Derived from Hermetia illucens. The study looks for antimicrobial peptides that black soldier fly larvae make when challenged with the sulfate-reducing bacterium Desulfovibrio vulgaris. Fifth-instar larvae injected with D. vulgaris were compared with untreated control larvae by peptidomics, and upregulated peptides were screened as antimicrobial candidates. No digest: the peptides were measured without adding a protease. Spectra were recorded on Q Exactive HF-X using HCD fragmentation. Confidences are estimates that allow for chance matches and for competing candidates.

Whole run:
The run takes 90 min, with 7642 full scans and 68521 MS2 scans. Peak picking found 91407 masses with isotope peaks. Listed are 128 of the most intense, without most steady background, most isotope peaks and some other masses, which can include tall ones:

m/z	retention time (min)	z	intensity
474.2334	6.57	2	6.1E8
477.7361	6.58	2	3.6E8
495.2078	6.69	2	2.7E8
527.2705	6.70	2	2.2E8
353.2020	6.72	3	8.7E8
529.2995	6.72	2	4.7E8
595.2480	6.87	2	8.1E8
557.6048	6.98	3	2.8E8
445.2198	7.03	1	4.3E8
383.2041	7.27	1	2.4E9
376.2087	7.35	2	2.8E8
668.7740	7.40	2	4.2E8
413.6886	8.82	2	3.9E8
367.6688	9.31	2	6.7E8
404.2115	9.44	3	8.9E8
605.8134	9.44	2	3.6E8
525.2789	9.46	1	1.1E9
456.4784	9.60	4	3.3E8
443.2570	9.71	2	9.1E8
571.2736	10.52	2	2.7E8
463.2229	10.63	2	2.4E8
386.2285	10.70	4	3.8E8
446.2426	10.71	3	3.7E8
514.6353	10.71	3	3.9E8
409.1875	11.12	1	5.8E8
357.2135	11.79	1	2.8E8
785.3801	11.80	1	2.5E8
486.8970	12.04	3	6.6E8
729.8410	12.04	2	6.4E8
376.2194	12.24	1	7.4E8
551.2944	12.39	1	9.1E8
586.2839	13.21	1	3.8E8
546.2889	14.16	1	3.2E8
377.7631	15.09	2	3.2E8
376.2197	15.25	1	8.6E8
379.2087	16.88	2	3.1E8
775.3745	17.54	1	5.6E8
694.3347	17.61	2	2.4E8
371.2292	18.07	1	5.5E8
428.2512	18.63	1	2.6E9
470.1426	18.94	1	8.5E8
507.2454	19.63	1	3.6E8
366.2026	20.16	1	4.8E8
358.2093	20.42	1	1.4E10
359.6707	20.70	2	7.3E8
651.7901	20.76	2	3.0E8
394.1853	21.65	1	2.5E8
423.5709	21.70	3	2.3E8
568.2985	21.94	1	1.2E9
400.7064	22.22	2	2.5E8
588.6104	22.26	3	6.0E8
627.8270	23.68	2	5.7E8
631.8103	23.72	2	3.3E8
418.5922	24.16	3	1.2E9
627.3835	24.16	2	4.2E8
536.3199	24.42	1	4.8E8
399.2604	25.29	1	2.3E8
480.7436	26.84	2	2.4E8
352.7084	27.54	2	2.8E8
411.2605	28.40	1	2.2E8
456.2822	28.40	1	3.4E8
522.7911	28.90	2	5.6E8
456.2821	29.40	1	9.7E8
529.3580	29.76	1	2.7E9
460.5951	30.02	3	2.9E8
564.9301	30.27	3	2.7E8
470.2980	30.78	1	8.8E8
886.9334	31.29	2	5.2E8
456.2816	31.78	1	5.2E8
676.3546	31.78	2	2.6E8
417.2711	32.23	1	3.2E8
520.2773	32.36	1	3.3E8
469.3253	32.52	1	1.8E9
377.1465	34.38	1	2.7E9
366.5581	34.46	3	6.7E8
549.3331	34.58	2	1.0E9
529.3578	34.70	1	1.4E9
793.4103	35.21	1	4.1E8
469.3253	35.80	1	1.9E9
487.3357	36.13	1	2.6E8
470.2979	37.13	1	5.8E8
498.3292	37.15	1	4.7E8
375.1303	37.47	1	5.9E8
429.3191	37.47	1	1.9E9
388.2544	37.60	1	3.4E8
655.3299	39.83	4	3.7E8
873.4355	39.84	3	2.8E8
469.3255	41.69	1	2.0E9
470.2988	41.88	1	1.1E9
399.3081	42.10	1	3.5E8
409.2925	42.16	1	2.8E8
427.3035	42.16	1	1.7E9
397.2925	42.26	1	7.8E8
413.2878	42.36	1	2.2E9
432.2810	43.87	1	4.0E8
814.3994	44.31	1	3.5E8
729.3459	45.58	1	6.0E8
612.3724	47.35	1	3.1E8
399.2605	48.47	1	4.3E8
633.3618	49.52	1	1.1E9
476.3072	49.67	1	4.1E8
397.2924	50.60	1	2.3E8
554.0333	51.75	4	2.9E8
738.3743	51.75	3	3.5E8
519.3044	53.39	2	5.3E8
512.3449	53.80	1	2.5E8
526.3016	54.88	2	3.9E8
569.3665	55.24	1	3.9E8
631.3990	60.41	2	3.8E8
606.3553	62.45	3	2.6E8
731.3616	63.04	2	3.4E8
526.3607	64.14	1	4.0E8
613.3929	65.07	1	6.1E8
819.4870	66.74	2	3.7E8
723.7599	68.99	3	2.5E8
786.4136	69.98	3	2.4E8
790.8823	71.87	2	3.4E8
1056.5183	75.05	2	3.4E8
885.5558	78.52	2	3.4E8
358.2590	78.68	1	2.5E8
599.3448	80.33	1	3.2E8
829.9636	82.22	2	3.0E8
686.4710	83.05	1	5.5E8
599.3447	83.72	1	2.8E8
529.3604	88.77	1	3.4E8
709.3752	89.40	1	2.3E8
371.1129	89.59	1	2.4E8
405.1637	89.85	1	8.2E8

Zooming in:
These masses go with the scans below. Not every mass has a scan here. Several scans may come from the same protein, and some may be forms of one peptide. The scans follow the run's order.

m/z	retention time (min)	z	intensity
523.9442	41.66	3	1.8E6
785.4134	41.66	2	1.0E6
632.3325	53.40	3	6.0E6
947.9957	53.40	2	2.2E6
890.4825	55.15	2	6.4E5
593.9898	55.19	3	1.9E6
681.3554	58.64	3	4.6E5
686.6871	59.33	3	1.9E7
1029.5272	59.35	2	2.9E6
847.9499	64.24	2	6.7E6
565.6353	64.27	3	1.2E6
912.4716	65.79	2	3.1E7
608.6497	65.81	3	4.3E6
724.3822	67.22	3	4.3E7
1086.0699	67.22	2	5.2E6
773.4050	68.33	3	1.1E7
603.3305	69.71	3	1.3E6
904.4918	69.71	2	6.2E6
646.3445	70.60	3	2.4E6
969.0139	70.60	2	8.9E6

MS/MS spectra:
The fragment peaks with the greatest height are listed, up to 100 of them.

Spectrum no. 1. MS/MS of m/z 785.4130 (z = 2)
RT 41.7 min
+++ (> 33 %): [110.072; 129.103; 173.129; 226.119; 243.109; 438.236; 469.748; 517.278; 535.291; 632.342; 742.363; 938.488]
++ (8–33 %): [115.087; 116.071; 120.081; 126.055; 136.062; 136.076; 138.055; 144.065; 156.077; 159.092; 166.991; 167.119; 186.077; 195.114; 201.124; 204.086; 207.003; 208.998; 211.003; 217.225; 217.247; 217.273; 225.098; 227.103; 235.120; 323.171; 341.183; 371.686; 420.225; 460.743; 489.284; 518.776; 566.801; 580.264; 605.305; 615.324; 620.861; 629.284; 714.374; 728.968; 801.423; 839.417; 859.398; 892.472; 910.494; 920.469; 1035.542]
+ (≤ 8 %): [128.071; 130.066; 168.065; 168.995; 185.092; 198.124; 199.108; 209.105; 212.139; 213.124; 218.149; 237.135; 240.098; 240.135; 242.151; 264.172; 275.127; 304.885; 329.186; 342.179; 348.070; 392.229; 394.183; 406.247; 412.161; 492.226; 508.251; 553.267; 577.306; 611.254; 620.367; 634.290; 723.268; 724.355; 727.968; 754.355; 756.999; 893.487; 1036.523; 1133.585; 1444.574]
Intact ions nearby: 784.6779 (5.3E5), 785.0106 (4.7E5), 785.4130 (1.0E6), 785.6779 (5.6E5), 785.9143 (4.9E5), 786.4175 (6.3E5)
Matched peaks: y1 +P 116.071, y3 +PQ 341.183, y4 +P 438.236, y5 +P 535.291, y6 +P 632.342, b2 +HP 235.120, b5 +EGA 492.226, b6 +H 629.284, b7 +L 742.363, b7^2 371.686, b8 +P 839.417, b9 +V 938.488, b9^2 469.748, b10 +P 1035.542, b11^2 +P 566.801, b12^2 +P 615.324, y2-H2O 226.119, y2-NH3 227.103, y3-H2O 323.171, y4-H2O 420.225, b7-H2O 724.355, b9-H2O 920.469, b9-H2O^2 460.743, a7 714.374, a9 910.494, internal PPPPQ 517.278, internal PEGAHL 605.305, imm. H 110.072
Top candidate: HPEGAHLPVPPPPQP
Probability correct: 99%

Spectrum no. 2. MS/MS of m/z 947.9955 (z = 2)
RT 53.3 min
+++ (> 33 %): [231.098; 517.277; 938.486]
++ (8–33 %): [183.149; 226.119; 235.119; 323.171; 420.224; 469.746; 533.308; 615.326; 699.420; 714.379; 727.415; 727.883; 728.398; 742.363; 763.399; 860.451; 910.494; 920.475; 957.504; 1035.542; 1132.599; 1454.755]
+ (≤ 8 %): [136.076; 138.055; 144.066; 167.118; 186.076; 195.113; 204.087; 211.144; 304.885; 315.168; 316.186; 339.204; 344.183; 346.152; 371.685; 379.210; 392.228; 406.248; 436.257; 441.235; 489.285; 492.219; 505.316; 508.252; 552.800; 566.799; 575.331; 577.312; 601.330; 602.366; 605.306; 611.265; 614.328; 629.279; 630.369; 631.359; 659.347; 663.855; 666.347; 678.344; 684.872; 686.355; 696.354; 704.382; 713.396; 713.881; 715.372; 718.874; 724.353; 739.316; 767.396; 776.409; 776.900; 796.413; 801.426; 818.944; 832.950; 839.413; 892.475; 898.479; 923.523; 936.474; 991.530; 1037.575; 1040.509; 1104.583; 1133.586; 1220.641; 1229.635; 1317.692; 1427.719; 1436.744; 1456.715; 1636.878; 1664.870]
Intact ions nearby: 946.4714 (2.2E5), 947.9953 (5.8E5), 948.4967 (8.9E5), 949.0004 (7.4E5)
Against scan 1, this peptide measures about 325.16 Da heavier. Recurring here: that scan's b6, b7, b8, b9, b9^2, b10, b11^2 and b12^2. Shifted by that mass: that scan's y1 to 441.235 (y4 here), y3 to 666.347 (y6 here), y4 to 763.399 (y7 here), y5 to 860.451 (y8 here), y6 to 957.504 (y9 here).
Matched peaks: y2 +PD 231.098, y3 +I 344.183, y4 +P 441.235, y6 +PQ 666.347, y7 +P 763.399, y8 +P 860.451, y9 +P 957.504, b2 +HP 235.119, b5 +EGA 492.219, b6 +H 629.279, b7 +L 742.363, b8 +P 839.413, b9 +V 938.486, b9^2 469.746, b10 +P 1035.542, b11 +P 1132.599, b11^2 566.799, b12 +P 1229.635, b12^2 615.326, b13^2 +P 663.855, b14 +Q 1454.755, b14^2 727.883, b15^2 +P 776.409, b16^2 +I 832.950, b3-H2O 346.152, b6-H2O 611.265, b7-H2O 724.353, b9-H2O 920.475, b14-H2O 1436.744, b14-H2O^2 718.874, b15-H2O^2 767.396, a9 910.494, internal PP-CO 167.118, internal LP-CO 183.149, internal PP 195.113, internal LP 211.144, internal PQ 226.119, internal PPQ 323.171, internal QPI 339.204, internal GAHL 379.210, internal PPPQ 420.224, internal PQPI 436.257, internal PPPPQ 517.277, internal PPQPI 533.308, internal PEGAHL 605.306, internal PPPPQP 614.328
Top candidate: HPEGAHLPVPPPPQPIPD
Probability correct: 99%

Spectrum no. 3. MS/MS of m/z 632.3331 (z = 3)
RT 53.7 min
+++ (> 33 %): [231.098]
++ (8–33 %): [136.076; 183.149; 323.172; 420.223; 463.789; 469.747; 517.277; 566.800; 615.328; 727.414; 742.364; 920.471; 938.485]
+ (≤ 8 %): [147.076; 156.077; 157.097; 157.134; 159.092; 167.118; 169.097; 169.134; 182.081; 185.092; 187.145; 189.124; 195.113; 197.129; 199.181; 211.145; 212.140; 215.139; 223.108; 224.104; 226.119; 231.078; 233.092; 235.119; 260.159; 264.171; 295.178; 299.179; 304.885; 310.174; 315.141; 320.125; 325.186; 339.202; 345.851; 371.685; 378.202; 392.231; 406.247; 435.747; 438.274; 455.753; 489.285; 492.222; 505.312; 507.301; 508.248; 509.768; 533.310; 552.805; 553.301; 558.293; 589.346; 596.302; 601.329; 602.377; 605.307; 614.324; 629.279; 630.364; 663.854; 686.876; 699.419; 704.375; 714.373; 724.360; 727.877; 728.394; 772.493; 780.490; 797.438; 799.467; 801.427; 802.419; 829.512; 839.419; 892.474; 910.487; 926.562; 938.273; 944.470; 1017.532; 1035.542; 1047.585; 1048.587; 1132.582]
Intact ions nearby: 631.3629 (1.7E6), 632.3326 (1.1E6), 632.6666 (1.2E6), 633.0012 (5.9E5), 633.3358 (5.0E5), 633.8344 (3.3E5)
Same neutral mass as scan 2, at another charge and at about the same time. The peaks in common include scan 2's b9^2, b10, b11, b11^2, b12^2, b13^2, b14^2 and y2.
Matched peaks: y2 +PD 231.098, b2 +HP 235.119, b5 +EGA 492.222, b6 +H 629.279, b6^2 315.141, b7 +L 742.364, b7^2 371.685, b8 +P 839.419, b9 +V 938.485, b9^2 469.747, b10 +P 1035.542, b11 +P 1132.582, b11^2 566.800, b12^2 +P 615.328, b13^2 +P 663.854, b14^2 +Q 727.877, b7-H2O 724.360, b9-H2O 920.471, b10-H2O 1017.532, a7 714.373, a9 910.487, internal PP-CO 167.118, internal PV-CO 169.134, internal LP-CO 183.149, internal PP 195.113, internal PV 197.129, internal LP 211.145, internal PQ 226.119, internal PPQ 323.172, internal QPI 339.202, internal PPPQ 420.223, internal PPPPQ 517.277, internal PPQPI 533.310, internal PEGAHL 605.307, internal PPPQPI 630.364
Top candidate: HPEGAHLPVPPPPQPIPD
Probability correct: 99%

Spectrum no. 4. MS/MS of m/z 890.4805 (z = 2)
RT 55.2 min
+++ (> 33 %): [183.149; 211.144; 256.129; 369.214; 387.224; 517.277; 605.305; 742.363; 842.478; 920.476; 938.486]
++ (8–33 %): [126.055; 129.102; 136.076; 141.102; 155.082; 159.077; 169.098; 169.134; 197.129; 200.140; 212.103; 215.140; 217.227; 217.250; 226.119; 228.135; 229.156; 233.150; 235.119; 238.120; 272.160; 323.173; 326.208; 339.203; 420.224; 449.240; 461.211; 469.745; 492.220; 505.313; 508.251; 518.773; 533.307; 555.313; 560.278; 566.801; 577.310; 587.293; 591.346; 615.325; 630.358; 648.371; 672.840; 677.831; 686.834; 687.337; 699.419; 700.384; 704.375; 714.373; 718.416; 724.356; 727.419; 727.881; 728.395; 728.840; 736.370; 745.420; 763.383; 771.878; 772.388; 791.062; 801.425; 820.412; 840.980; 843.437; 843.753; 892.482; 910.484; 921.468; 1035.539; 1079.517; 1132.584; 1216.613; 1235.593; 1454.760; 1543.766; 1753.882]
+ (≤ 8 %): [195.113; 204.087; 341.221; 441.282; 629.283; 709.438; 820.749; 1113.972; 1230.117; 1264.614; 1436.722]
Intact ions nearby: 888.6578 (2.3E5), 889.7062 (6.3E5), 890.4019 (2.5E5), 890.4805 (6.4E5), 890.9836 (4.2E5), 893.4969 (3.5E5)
Against scan 2, this peptide measures about 115.03 Da lighter. The peaks in common include that scan's b9, b9^2, b10, b11, b11^2, b12^2, b14 and b14^2. Shifted by that mass: that scan's y3 to 229.156 (y2 here), y4 to 326.208 (y3 here), y7 to 648.371 (y6 here), y8 to 745.420 (y7 here), y9 to 842.478 (y8 here).
Matched peaks: y2 +IP 229.156, y3 +P 326.208, y6 +PPQ 648.371, y7 +P 745.420, y8 +P 842.478, b2 +HP 235.119, b5 +EGA 492.220, b6 +H 629.283, b7 +L 742.363, b9 +PV 938.486, b9^2 469.745, b10 +P 1035.539, b11 +P 1132.584, b11^2 566.801, b12^2 +P 615.325, b14 +PQ 1454.760, b14^2 727.881, y2-H2O 211.144, y7-NH3 728.395, y14-NH3^2 700.384, b7-H2O 724.356, b9-H2O 920.476, a7 714.373, internal PPQ 323.173, internal QPI 339.203, internal PPPQ 420.224, internal PPPPQ 517.277, internal PPQPI 533.307, internal PEGAHL 605.305, internal PPPQPI 630.358
Top candidate: HPEGAHLPVPPPPQPIP
Probability correct: 99%

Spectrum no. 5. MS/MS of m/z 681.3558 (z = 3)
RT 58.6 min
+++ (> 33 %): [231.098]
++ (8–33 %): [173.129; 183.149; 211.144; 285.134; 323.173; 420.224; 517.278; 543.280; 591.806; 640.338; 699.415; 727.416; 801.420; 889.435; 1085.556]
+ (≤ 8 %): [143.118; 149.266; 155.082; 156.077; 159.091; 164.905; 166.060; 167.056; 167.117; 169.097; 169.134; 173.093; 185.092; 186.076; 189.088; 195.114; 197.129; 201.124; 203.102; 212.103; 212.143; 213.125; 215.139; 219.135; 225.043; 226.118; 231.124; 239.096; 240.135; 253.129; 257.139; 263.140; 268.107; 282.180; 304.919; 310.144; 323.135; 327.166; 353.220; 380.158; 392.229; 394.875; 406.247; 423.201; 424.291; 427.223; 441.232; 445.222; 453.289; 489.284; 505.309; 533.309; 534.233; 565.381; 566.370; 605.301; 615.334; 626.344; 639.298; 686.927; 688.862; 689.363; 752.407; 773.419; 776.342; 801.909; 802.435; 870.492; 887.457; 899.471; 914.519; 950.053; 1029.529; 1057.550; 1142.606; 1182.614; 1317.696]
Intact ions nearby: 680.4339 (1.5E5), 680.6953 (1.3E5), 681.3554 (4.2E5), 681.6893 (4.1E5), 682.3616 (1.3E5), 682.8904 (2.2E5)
Relative to scan 3, this peptide measures about 147.07 Da heavier. Recurring here: scan 3's y2. Moved by the same mass, divided by the ion's charge: scan 3's b5 to 639.298 (b6 here), b6 to 776.342 (b7 here), b7 to 889.435 (b8 here), b7^2 to 445.222 (b8^2 here), b9 to 1085.556 (b10 here).
Matched peaks: y2 +PD 231.098, y4 +PI 441.232, b2 +FH 285.134, b6 639.298, b7 +H 776.342, b8 +L 889.435, b8^2 445.222, b10 +PV 1085.556, b10^2 543.280, b11 +P 1182.614, b11^2 591.806, b12^2 +P 640.338, b13^2 +P 688.862, b15^2 +PQ 801.420, a2 257.139, internal PP-CO 167.117, internal PV-CO 169.134, internal LP-CO 183.149, internal PP 195.114, internal PV 197.129, internal LP 211.144, internal PQ 226.118, internal PPQ 323.173, internal PPPQ 420.224, internal PPPPQ 517.278, internal PPQPI 533.309, b13^2 iso1 689.363
Top candidate: FHPEGAHLPVPPPPQPIPD
Probability correct: 99%

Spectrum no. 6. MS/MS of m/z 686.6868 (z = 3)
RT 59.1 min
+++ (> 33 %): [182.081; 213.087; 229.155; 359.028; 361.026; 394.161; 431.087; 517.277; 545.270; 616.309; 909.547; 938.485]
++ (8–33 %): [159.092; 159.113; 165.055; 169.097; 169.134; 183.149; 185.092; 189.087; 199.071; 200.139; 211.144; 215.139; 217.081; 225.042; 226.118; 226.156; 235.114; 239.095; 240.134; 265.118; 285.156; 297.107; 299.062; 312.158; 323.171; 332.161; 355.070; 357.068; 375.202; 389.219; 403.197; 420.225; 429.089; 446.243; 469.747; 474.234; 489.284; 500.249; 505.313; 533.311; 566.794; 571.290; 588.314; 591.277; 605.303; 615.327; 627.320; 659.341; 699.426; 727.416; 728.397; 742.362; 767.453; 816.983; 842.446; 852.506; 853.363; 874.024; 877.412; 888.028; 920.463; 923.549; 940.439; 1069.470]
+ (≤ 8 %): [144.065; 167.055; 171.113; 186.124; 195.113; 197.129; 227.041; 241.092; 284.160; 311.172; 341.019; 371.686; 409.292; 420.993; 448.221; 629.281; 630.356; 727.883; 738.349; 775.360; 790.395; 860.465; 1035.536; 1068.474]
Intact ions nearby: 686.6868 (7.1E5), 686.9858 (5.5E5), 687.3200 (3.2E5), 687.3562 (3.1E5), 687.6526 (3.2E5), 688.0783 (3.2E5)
Compared with scan 3, the neutral mass is about 163.06 Da heavier. Recurring here: that scan's b7, b7^2, b9, b9^2, b10, b11^2, b12^2 and b14^2. Moved by the same mass: that scan's y2 to 394.161 (y3 here).
Matched peaks: y1 +Y 182.081, y2 +D 297.107, y3 +P 394.161, b6 629.281, b7 +L 742.362, b7^2 371.686, b9 +PV 938.485, b9^2 469.747, b10 +P 1035.536, b11^2 +P 566.794, b12^2 +P 615.327, b14^2 +PQ 727.883
Top candidate: HPEGAHLPVPPPPQPIPDY
Probability correct: 99%

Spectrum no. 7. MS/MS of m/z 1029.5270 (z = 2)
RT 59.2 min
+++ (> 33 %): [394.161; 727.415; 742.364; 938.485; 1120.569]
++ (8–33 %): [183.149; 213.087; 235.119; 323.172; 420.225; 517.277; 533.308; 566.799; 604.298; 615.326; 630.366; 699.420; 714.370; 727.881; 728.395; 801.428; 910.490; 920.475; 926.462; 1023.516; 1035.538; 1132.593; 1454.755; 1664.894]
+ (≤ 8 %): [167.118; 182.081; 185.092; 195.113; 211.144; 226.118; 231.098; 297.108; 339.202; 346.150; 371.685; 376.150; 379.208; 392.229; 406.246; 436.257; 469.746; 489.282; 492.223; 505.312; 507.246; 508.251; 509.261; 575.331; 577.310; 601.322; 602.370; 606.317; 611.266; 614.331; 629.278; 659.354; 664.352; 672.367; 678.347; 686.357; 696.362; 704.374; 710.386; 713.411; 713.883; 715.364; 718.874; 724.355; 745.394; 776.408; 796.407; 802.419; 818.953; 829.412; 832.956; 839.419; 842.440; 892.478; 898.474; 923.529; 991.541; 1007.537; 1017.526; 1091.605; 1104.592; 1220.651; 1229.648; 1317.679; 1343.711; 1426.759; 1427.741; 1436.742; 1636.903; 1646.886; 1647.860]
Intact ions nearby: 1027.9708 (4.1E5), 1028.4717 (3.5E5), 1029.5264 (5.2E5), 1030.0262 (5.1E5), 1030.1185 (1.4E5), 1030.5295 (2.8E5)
The same neutral mass as scan 6, at another charge and at about the same time. Recurring here: scan 6's b9^2, b10, b11^2, b12^2, b14^2, y1, y2 and y3.
Matched peaks: y1 +Y 182.081, y2 +D 297.108, y3 +P 394.161, y4 +I 507.246, y5 +P 604.298, y7 +PQ 829.412, y8 +P 926.462, y9 +P 1023.516, y10 +P 1120.569, b2 +HP 235.119, b5 +EGA 492.223, b6 +H 629.278, b7 +L 742.364, b8 +P 839.419, b9 +V 938.485, b9^2 469.746, b10 +P 1035.538, b11 +P 1132.593, b11^2 566.799, b12 +P 1229.648, b12^2 615.326, b14 +PQ 1454.755, b14^2 727.881, b15^2 +P 776.408, b16 +I 1664.894, b16^2 832.956, y3-H2O 376.150, b3-H2O 346.150, b6-H2O 611.266, b7-H2O 724.355, b9-H2O 920.475, b10-H2O 1017.526, b12-H2O^2 606.317, b14-H2O 1436.742, b14-H2O^2 718.874, b16-H2O 1646.886, b16-NH3 1647.860, a7 714.370, a9 910.490, a10 1007.537, a11 1104.592, a14 1426.759, a16 1636.903, internal PP-CO 167.118, internal LP-CO 183.149, internal PD-CO 185.092, internal PP 195.113, internal LP 211.144, internal PD 213.087, internal PQ 226.118, internal PPQ 323.172, internal QPI 339.202, internal GAHL 379.208, internal PPPQ 420.225, internal PQPI 436.257, internal PPPPQ 517.277, internal PPQPI 533.308, internal PPPPQP 614.331, internal PPPQPI 630.366
Top candidate: HPEGAHLPVPPPPQPIPDY
Probability correct: 99%

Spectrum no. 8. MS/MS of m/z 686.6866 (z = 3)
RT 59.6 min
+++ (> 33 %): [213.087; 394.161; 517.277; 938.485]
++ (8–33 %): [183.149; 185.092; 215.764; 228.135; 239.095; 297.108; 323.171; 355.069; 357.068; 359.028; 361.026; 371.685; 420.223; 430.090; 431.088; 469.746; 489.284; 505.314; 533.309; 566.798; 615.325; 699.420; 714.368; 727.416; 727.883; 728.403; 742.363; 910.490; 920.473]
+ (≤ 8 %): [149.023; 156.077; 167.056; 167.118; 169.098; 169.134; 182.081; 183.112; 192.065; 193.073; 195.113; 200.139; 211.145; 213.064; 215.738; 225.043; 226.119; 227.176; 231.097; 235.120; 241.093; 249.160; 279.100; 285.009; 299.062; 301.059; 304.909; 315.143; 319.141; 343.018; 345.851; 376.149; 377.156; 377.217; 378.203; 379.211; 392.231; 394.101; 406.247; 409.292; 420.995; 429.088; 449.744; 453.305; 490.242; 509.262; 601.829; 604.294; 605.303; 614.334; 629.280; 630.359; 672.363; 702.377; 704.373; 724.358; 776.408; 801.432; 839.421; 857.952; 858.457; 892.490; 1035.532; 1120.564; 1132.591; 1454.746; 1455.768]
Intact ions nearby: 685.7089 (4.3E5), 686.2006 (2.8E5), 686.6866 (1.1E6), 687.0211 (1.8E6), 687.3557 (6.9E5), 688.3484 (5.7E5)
Same precursor as scan 6. The peaks in common include that scan's b9^2, b10, b11^2, b12^2, b14^2, y1, y2 and y3.
Matched peaks: y1 +Y 182.081, y2 +D 297.108, y3 +P 394.161, y5 +PI 604.294, y10 1120.564, b2 +HP 235.120, b6 629.280, b6^2 315.143, b7 +L 742.363, b7^2 371.685, b8 +P 839.421, b9 +V 938.485, b9^2 469.746, b10 +P 1035.532, b11 +P 1132.591, b11^2 566.798, b12^2 +P 615.325, b14 +PQ 1454.746, b14^2 727.883, b15^2 +P 776.408, y2-H2O 279.100, y3-H2O 376.149, b7-H2O 724.358, b9-H2O 920.473, b10-H2O^2 509.262, a7 714.368, a9 910.490, internal PPQ 323.171, internal GAHL 379.211, internal PPPQ 420.223, internal PPPPQ 517.277, internal PPQPI 533.309, internal PEGAHL 605.303, internal PPPPQP 614.334, internal PPPQPI 630.359
Top candidate: HPEGAHLPVPPPPQPIPDY
Probability correct: 99%

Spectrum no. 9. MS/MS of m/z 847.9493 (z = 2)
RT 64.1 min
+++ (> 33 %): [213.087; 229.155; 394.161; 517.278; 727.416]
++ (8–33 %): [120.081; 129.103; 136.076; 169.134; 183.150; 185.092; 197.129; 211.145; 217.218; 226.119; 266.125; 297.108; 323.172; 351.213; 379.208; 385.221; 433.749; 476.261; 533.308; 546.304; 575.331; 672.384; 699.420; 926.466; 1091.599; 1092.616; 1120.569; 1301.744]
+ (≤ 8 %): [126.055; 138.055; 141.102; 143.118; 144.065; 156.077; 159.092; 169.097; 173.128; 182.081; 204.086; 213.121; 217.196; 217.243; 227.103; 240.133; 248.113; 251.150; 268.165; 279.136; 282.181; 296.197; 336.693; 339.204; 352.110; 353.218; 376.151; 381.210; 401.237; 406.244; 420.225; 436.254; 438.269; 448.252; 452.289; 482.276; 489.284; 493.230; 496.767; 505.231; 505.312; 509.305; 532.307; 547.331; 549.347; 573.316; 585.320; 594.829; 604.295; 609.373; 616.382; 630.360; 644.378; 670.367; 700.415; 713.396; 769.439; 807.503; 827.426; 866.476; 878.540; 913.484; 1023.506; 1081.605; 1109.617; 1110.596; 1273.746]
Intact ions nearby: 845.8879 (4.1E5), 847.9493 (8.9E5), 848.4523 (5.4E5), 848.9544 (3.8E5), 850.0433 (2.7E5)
Relative to scan 8, the neutral mass is about 363.15 Da lighter. Recurring here: that scan's y1, y2, y3, y5 and y10. Moved by the same mass: scan 8's b6 to 266.125 (b3 here), b7 to 379.208 (b4 here), b8 to 476.261 (b5 here), b9 to 575.331 (b6 here), b10 to 672.384 (b7 here).
Matched peaks: y1 +Y 182.081, y2 +D 297.108, y3 +P 394.161, y5 +PI 604.295, y8 +PPQ 926.466, y9 +P 1023.506, y10 +P 1120.569, b3 +GAH 266.125, b4 +L 379.208, b5 +P 476.261, b6 +V 575.331, b7 +P 672.384, b8 +P 769.439, b8^2 385.221, b9^2 +P 433.749, b10^2 +P 482.276, b11 +Q 1091.599, b11^2 546.304, b12^2 +P 594.829, b13 +I 1301.744, y3-H2O 376.151, b3-H2O 248.113, a4 351.213, a6 547.331, a13 1273.746, internal PPQ 323.172, internal QPI 339.204, internal PPPQ 420.225, internal PQPI 436.254, internal PPPPQ 517.278, internal PPQPI 533.308, internal PPPQPI 630.360, imm. Y 136.076
Top candidate: GAHLPVPPPPQPIPDY
Probability correct: 99%

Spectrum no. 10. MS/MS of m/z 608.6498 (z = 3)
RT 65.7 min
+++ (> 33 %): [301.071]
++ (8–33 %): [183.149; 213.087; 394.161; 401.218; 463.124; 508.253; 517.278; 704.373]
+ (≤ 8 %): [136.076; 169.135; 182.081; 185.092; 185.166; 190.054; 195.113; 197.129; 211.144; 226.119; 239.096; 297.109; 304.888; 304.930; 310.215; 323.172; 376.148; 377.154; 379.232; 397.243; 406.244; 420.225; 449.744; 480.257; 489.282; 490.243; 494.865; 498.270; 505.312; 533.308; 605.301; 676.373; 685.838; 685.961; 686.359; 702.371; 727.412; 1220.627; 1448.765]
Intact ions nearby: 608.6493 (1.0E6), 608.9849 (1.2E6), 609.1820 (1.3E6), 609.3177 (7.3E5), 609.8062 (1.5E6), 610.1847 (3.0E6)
Compared with scan 9, the neutral mass is about 129.04 Da heavier. Shared peaks include scan 9's y1, y2 and y3. Moved by the same mass, divided by the ion's charge: that scan's b4 to 508.253 (b5 here), b5 to 605.301 (b6 here), b6 to 704.373 (b7 here), b8^2 to 449.744 (b9^2 here), b9^2 to 498.270 (b10^2 here).
Matched peaks: y1 +Y 182.081, y2 +D 297.109, y3 +P 394.161, b5 508.253, b6 +P 605.301, b7 +V 704.373, b8^2 +P 401.218, b9^2 +P 449.744, b10^2 +P 498.270, y3-H2O 376.148, b4-H2O 377.154, b5-H2O 490.243, b7-H2O 686.359, a5 480.257, internal LPV 310.215, internal PPQ 323.172, internal PPPQ 420.225, internal PPPPQ 517.278, internal PPQPI 533.308, imm. Y 136.076
Top candidate: EGAHLPVPPPPQPIPDY
Probability correct: 99%

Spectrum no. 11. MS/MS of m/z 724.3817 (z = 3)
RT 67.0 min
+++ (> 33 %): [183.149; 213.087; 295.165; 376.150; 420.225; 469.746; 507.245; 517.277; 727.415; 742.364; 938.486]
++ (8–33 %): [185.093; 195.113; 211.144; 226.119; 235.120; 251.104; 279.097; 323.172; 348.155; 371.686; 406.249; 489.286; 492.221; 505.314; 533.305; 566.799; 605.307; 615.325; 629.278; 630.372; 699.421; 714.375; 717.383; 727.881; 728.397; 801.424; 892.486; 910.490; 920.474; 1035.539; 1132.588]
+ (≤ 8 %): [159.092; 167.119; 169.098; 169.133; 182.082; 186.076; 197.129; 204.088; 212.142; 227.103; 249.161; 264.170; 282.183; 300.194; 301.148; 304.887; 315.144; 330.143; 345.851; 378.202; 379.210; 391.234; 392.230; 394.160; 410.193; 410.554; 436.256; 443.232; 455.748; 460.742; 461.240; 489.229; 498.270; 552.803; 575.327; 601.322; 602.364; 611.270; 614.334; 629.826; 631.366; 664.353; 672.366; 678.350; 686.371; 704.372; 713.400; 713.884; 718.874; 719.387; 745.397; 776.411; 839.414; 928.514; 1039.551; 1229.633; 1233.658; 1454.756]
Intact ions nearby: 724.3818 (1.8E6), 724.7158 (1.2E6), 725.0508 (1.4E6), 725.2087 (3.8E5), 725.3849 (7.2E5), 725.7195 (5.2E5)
Against scan 7, the neutral mass is about 113.08 Da heavier. Shared peaks include scan 7's b10, b11, b11^2, b12, b12^2, b14, b14^2 and b15^2. Moved by the same mass: that scan's y1 to 295.165 (y2 here), y2 to 410.193 (y3 here), y3 to 507.245 (y4 here), y5 to 717.383 (y6 here), y8 to 1039.551 (y9 here).
Matched peaks: y2 +YI 295.165, y3 +D 410.193, y4 +P 507.245, y6 +PI 717.383, y9 +PPQ 1039.551, y11 +PP 1233.658, b2 +HP 235.120, b5 +EGA 492.221, b6 +H 629.278, b6^2 315.144, b7 +L 742.364, b7^2 371.686, b8 +P 839.414, b9 +V 938.486, b9^2 469.746, b10 +P 1035.539, b11 +P 1132.588, b11^2 566.799, b12 +P 1229.633, b12^2 615.325, b14 +PQ 1454.756, b14^2 727.881, b15^2 +P 776.411, b6-H2O 611.270, b9-H2O 920.474, b9-H2O^2 460.742, b14-H2O^2 718.874, a9 910.490, internal PP-CO 167.119, internal PV-CO 169.133, internal LP-CO 183.149, internal PD-CO 185.093, internal PP 195.113, internal PV 197.129, internal LP 211.144, internal PD 213.087, internal PQ 226.119, internal PE 227.103, internal DY-CO 251.104, internal DY 279.097, internal PPQ 323.172, internal PDY 376.150, internal GAHL 379.210, internal PVPP 391.234, internal PPPQ 420.225, internal PQPI 436.256, internal PPPPQ 517.277, internal PPQPI 533.305, internal PEGAHL 605.307, internal PPPPQP 614.334
Top candidate: HPEGAHLPVPPPPQPIPDYI
Probability correct: 99%

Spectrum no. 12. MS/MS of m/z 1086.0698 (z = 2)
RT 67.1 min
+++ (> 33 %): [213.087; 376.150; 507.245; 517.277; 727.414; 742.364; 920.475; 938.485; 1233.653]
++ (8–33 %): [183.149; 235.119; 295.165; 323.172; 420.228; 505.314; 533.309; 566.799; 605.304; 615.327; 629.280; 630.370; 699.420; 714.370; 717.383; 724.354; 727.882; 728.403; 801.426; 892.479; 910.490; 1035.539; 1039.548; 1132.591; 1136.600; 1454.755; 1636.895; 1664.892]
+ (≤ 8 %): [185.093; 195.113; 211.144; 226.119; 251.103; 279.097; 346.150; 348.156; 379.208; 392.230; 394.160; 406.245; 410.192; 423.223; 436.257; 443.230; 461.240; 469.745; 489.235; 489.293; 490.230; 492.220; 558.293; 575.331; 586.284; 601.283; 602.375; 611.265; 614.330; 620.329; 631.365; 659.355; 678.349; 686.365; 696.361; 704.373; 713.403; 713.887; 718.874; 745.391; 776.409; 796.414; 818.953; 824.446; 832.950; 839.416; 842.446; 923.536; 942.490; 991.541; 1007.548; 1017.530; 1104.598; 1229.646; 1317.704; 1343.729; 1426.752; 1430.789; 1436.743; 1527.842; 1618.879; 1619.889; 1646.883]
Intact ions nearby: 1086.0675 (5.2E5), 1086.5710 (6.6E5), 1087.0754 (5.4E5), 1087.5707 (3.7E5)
The same neutral mass as scan 11, at another charge and at about the same time. The peaks in common include scan 11's b14^2, b15^2, y2, y3, y4, y6, y9 and y11.
Matched peaks: y2 +YI 295.165, y3 +D 410.192, y4 +P 507.245, y5 +I 620.329, y6 +P 717.383, y8 +PQ 942.490, y9 +P 1039.548, y10 +P 1136.600, y11 +P 1233.653, y19^2 1017.530, b2 +HP 235.119, b5 +EGA 492.220, b6 +H 629.280, b7 +L 742.364, b8 +P 839.416, b9 +V 938.485, b10 +P 1035.539, b11 +P 1132.591, b11^2 566.799, b12 +P 1229.646, b12^2 615.327, b14 +PQ 1454.755, b14^2 727.882, b15^2 +P 776.409, b16 +I 1664.892, b16^2 832.950, y4-H2O 489.235, b3-H2O 346.150, b6-H2O 611.265, b7-H2O 724.354, b9-H2O 920.475, b14-H2O 1436.743, b14-H2O^2 718.874, b16-H2O 1646.883, a6 601.283, a7 714.370, a9 910.490, a10 1007.548, a11 1104.598, a14 1426.752, a16 1636.895, internal LP-CO 183.149, internal PD-CO 185.093, internal PP 195.113, internal LP 211.144, internal PD 213.087, internal PQ 226.119, internal DY-CO 251.103, internal DY 279.097, internal PPQ 323.172, internal PDY 376.150, internal GAHL 379.208, internal PPPQ 420.228, internal PIPD 423.223, internal PQPI 436.257, internal PPPPQ 517.277, internal PPQPI 533.309, internal PIPDY 586.284, internal PEGAHL 605.304, internal PPPPQP 614.330
Top candidate: HPEGAHLPVPPPPQPIPDYI
Probability correct: 99%

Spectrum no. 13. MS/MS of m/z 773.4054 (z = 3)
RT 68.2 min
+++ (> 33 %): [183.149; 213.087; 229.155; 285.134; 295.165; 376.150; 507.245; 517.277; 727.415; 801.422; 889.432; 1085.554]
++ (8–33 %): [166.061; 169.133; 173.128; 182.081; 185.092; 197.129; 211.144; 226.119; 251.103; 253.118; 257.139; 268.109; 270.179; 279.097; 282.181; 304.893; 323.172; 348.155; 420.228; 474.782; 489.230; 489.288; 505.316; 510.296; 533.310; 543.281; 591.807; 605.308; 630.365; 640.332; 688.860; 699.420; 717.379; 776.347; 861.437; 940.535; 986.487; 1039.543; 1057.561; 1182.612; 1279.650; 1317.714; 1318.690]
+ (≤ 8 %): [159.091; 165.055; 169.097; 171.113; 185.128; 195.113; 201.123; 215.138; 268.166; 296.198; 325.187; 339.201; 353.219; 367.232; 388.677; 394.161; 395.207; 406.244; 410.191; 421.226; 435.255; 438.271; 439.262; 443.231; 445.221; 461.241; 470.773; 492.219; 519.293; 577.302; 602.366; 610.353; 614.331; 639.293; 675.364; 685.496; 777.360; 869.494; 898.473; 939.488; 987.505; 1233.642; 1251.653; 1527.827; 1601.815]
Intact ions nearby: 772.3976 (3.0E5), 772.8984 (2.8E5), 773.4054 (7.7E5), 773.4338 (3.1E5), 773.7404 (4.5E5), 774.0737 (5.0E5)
Relative to scan 12, this peptide measures about 147.07 Da heavier. The peaks in common include that scan's y2, y3, y4, y6, y9 and y11. Moved by the same mass: that scan's b5 to 639.293 (b6 here), b6 to 776.347 (b7 here), b7 to 889.432 (b8 here), b8 to 986.487 (b9 here), b9 to 1085.554 (b10 here).
Matched peaks: y2 +YI 295.165, y3 +D 410.191, y4 +P 507.245, y6 +PI 717.379, y9 +PPQ 1039.543, y11 +PP 1233.642, b2 +FH 285.134, b6 639.293, b7 +H 776.347, b7^2 388.677, b8 +L 889.432, b8^2 445.221, b9 +P 986.487, b10 +V 1085.554, b10^2 543.281, b11 +P 1182.612, b11^2 591.807, b12 +P 1279.650, b12^2 640.332, b13^2 +P 688.860, b15 +PQ 1601.815, b15^2 801.422, y4-H2O 489.230, a2 257.139, a8 861.437, a10 1057.561, internal PPQ 323.172, internal QPI 339.201, internal PDY 376.150, internal PEGAH 492.219, internal PPPPQ 517.277, internal PPQPI 533.310, internal PEGAHL 605.308, internal PPPPQP 614.331, internal PPPQPI 630.365
Top candidate: FHPEGAHLPVPPPPQPIPDYI
Probability correct: 99%

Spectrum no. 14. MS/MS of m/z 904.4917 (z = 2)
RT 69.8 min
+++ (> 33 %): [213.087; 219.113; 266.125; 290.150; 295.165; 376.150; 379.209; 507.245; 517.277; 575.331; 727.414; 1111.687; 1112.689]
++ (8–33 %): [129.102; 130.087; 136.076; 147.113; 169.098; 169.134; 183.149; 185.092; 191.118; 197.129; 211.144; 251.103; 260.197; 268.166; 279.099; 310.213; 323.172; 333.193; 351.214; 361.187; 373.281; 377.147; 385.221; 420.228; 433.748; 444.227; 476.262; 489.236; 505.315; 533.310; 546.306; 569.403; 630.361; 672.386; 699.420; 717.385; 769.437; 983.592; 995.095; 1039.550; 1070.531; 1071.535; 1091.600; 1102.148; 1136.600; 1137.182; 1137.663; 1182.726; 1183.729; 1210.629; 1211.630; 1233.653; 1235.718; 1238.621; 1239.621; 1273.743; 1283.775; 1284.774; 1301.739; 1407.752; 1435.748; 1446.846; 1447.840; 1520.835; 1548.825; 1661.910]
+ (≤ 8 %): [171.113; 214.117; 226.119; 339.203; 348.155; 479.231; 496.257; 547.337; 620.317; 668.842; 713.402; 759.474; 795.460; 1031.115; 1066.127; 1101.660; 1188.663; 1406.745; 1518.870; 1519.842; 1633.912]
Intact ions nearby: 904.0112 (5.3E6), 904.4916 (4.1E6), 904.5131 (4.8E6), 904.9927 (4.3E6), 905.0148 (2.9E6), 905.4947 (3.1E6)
Compared with scan 9, the neutral mass is about 113.08 Da heavier. The peaks in common include scan 9's b6, b7, b8, b8^2, b9^2, b11, b11^2 and b13. Moved by the same mass: that scan's y1 to 295.165 (y2 here), y3 to 507.245 (y4 here), y5 to 717.385 (y6 here), y8 to 1039.550 (y9 here), y9 to 1136.600 (y10 here).
Matched peaks: y2 +YI 295.165, y4 +PD 507.245, y6 +PI 717.385, y9 +PPQ 1039.550, y10 +P 1136.600, y11 +P 1233.653, b3 +GAH 266.125, b4 +L 379.209, b5 +P 476.262, b6 +V 575.331, b7 +P 672.386, b8 +P 769.437, b8^2 385.221, b9^2 +P 433.748, b11 +PQ 1091.600, b11^2 546.306, b12 +P 1188.663, b13 +I 1301.739, y4-H2O 489.236, y15-H2O 1661.910, a4 351.214, a6 547.337, a13 1273.743, internal LPV 310.213, internal PPQ 323.172, internal QPI 339.203, internal PDY 376.150, internal PPPPQ 517.277, internal PPQPI 533.310, internal PPPQPI 630.361, imm. Y 136.076
Top candidate: GAHLPVPPPPQPIPDYI
Probability correct: 99%

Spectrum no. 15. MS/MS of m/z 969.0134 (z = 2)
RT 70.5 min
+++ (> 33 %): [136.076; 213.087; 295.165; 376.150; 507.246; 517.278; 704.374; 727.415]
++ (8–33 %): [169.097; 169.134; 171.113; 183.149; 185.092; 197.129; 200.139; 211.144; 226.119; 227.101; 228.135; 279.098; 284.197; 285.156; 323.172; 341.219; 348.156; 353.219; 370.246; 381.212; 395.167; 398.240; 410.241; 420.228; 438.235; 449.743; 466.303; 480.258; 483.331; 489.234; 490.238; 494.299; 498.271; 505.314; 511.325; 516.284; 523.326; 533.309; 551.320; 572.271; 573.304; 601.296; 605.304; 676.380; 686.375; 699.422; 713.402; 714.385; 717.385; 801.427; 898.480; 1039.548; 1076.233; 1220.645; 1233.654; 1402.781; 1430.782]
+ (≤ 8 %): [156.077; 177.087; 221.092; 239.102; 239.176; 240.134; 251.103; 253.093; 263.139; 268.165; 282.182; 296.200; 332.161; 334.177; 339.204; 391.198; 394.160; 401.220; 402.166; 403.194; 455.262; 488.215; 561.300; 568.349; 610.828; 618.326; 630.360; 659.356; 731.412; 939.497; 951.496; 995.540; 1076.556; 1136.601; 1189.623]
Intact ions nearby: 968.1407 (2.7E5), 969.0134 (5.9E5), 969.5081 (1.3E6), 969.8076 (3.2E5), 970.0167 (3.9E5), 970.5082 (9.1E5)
Relative to scan 10, this peptide measures about 113.08 Da heavier. Recurring here: scan 10's b6, b7, b9^2 and b10^2. Moved by the same mass: scan 10's y1 to 295.165 (y2 here), y3 to 507.246 (y4 here).
Matched peaks: y2 +YI 295.165, y4 +PD 507.246, y6 +PI 717.385, y9 +PPQ 1039.548, y10 +P 1136.601, y11 +P 1233.654, b4 395.167, b6 +LP 605.304, b7 +V 704.374, b8 +P 801.427, b9 +P 898.480, b9^2 449.743, b10 +P 995.540, b10^2 498.271, b12 +PQ 1220.645, b12^2 610.828, b13^2 +P 659.356, b14 +I 1430.782, y4-H2O 489.234, b5-H2O 490.238, a7 676.380, a14 1402.781, internal PPQ 323.172, internal QPI 339.204, internal PDY 376.150, internal PPPQ 420.228, internal PPPPQ 517.278, internal PPQPI 533.309, internal PPPQPI 630.360, imm. Y 136.076
Top candidate: EGAHLPVPPPPQPIPDYI
Probability correct: 99%

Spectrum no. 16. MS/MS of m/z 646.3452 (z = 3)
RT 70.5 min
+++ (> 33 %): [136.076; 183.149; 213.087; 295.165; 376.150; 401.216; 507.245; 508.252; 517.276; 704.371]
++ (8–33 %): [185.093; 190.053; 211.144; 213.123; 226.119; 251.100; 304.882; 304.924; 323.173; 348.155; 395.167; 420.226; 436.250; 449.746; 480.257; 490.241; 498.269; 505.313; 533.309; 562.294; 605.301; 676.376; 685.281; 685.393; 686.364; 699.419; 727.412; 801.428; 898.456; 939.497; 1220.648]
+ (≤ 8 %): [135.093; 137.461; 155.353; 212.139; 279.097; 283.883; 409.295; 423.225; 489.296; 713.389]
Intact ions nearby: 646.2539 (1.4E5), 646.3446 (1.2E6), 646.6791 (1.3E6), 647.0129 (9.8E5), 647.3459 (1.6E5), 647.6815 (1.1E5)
The same neutral mass as scan 15, in a different charge state and at about the same time. Shared peaks include that scan's b6, b7, b8, b9^2, b10^2, b12, y2 and y4.
Matched peaks: y2 +YI 295.165, y4 +PD 507.245, b4 395.167, b5 +L 508.252, b6 +P 605.301, b7 +V 704.371, b8 +P 801.428, b8^2 401.216, b9^2 +P 449.746, b10^2 +P 498.269, b12 +PQ 1220.648, b5-H2O 490.241, b7-H2O 686.364, a5 480.257, a7 676.376, internal LP-CO 183.149, internal PD-CO 185.093, internal LP 211.144, internal PD 213.087, internal PQ 226.119, internal DY 279.097, internal PPQ 323.173, internal PDY 376.150, internal PPPQ 420.226, internal PIPD 423.225, internal PPPPQ 517.276, internal PPQPI 533.309, imm. Y 136.076
Top candidate: EGAHLPVPPPPQPIPDYI
Probability correct: 99%

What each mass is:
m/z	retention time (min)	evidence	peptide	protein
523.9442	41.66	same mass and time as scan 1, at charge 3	HPEGAHLPVPPPPQP	Pupal cuticle protein Edg-78E (A0A7R8Z2C7)
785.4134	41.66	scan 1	HPEGAHLPVPPPPQP	Pupal cuticle protein Edg-78E (A0A7R8Z2C7)
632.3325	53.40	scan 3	HPEGAHLPVPPPPQPIPD	Pupal cuticle protein Edg-78E (A0A7R8Z2C7)
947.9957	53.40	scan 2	HPEGAHLPVPPPPQPIPD	Pupal cuticle protein Edg-78E (A0A7R8Z2C7)
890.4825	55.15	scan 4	HPEGAHLPVPPPPQPIP	Pupal cuticle protein Edg-78E (A0A7R8Z2C7)
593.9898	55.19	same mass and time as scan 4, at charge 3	HPEGAHLPVPPPPQPIP	Pupal cuticle protein Edg-78E (A0A7R8Z2C7)
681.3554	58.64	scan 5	FHPEGAHLPVPPPPQPIPD	Pupal cuticle protein Edg-78E (A0A7R8Z2C7)
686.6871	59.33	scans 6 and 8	HPEGAHLPVPPPPQPIPDY	Pupal cuticle protein Edg-78E (A0A7R8Z2C7)
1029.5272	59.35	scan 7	HPEGAHLPVPPPPQPIPDY	Pupal cuticle protein Edg-78E (A0A7R8Z2C7)
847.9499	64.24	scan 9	GAHLPVPPPPQPIPDY	Pupal cuticle protein Edg-78E (A0A7R8Z2C7)
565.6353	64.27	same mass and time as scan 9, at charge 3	GAHLPVPPPPQPIPDY	Pupal cuticle protein Edg-78E (A0A7R8Z2C7)
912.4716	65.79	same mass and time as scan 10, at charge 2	EGAHLPVPPPPQPIPDY	Pupal cuticle protein Edg-78E (A0A7R8Z2C7)
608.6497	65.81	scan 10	EGAHLPVPPPPQPIPDY	Pupal cuticle protein Edg-78E (A0A7R8Z2C7)
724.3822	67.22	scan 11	HPEGAHLPVPPPPQPIPDYI	Pupal cuticle protein Edg-78E (A0A7R8Z2C7)
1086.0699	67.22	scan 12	HPEGAHLPVPPPPQPIPDYI	Pupal cuticle protein Edg-78E (A0A7R8Z2C7)
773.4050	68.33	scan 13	FHPEGAHLPVPPPPQPIPDYI	Pupal cuticle protein Edg-78E (A0A7R8Z2C7)
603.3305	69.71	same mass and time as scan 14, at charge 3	GAHLPVPPPPQPIPDYI	Pupal cuticle protein Edg-78E (A0A7R8Z2C7)
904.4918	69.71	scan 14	GAHLPVPPPPQPIPDYI	Pupal cuticle protein Edg-78E (A0A7R8Z2C7)
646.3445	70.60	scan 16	EGAHLPVPPPPQPIPDYI	Pupal cuticle protein Edg-78E (A0A7R8Z2C7)
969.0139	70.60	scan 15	EGAHLPVPPPPQPIPDYI	Pupal cuticle protein Edg-78E (A0A7R8Z2C7)

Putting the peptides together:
- Scans 1, 2, 3, 4, 5, 6, 7, 8, 9, 10, 11, 12, 13, 14, 15 and 16: 11 peptides of Pupal cuticle protein Edg-78E (HERILL_LOCUS13159, A0A7R8Z2C7). These scans cover residues 86-106 of its 129 residues.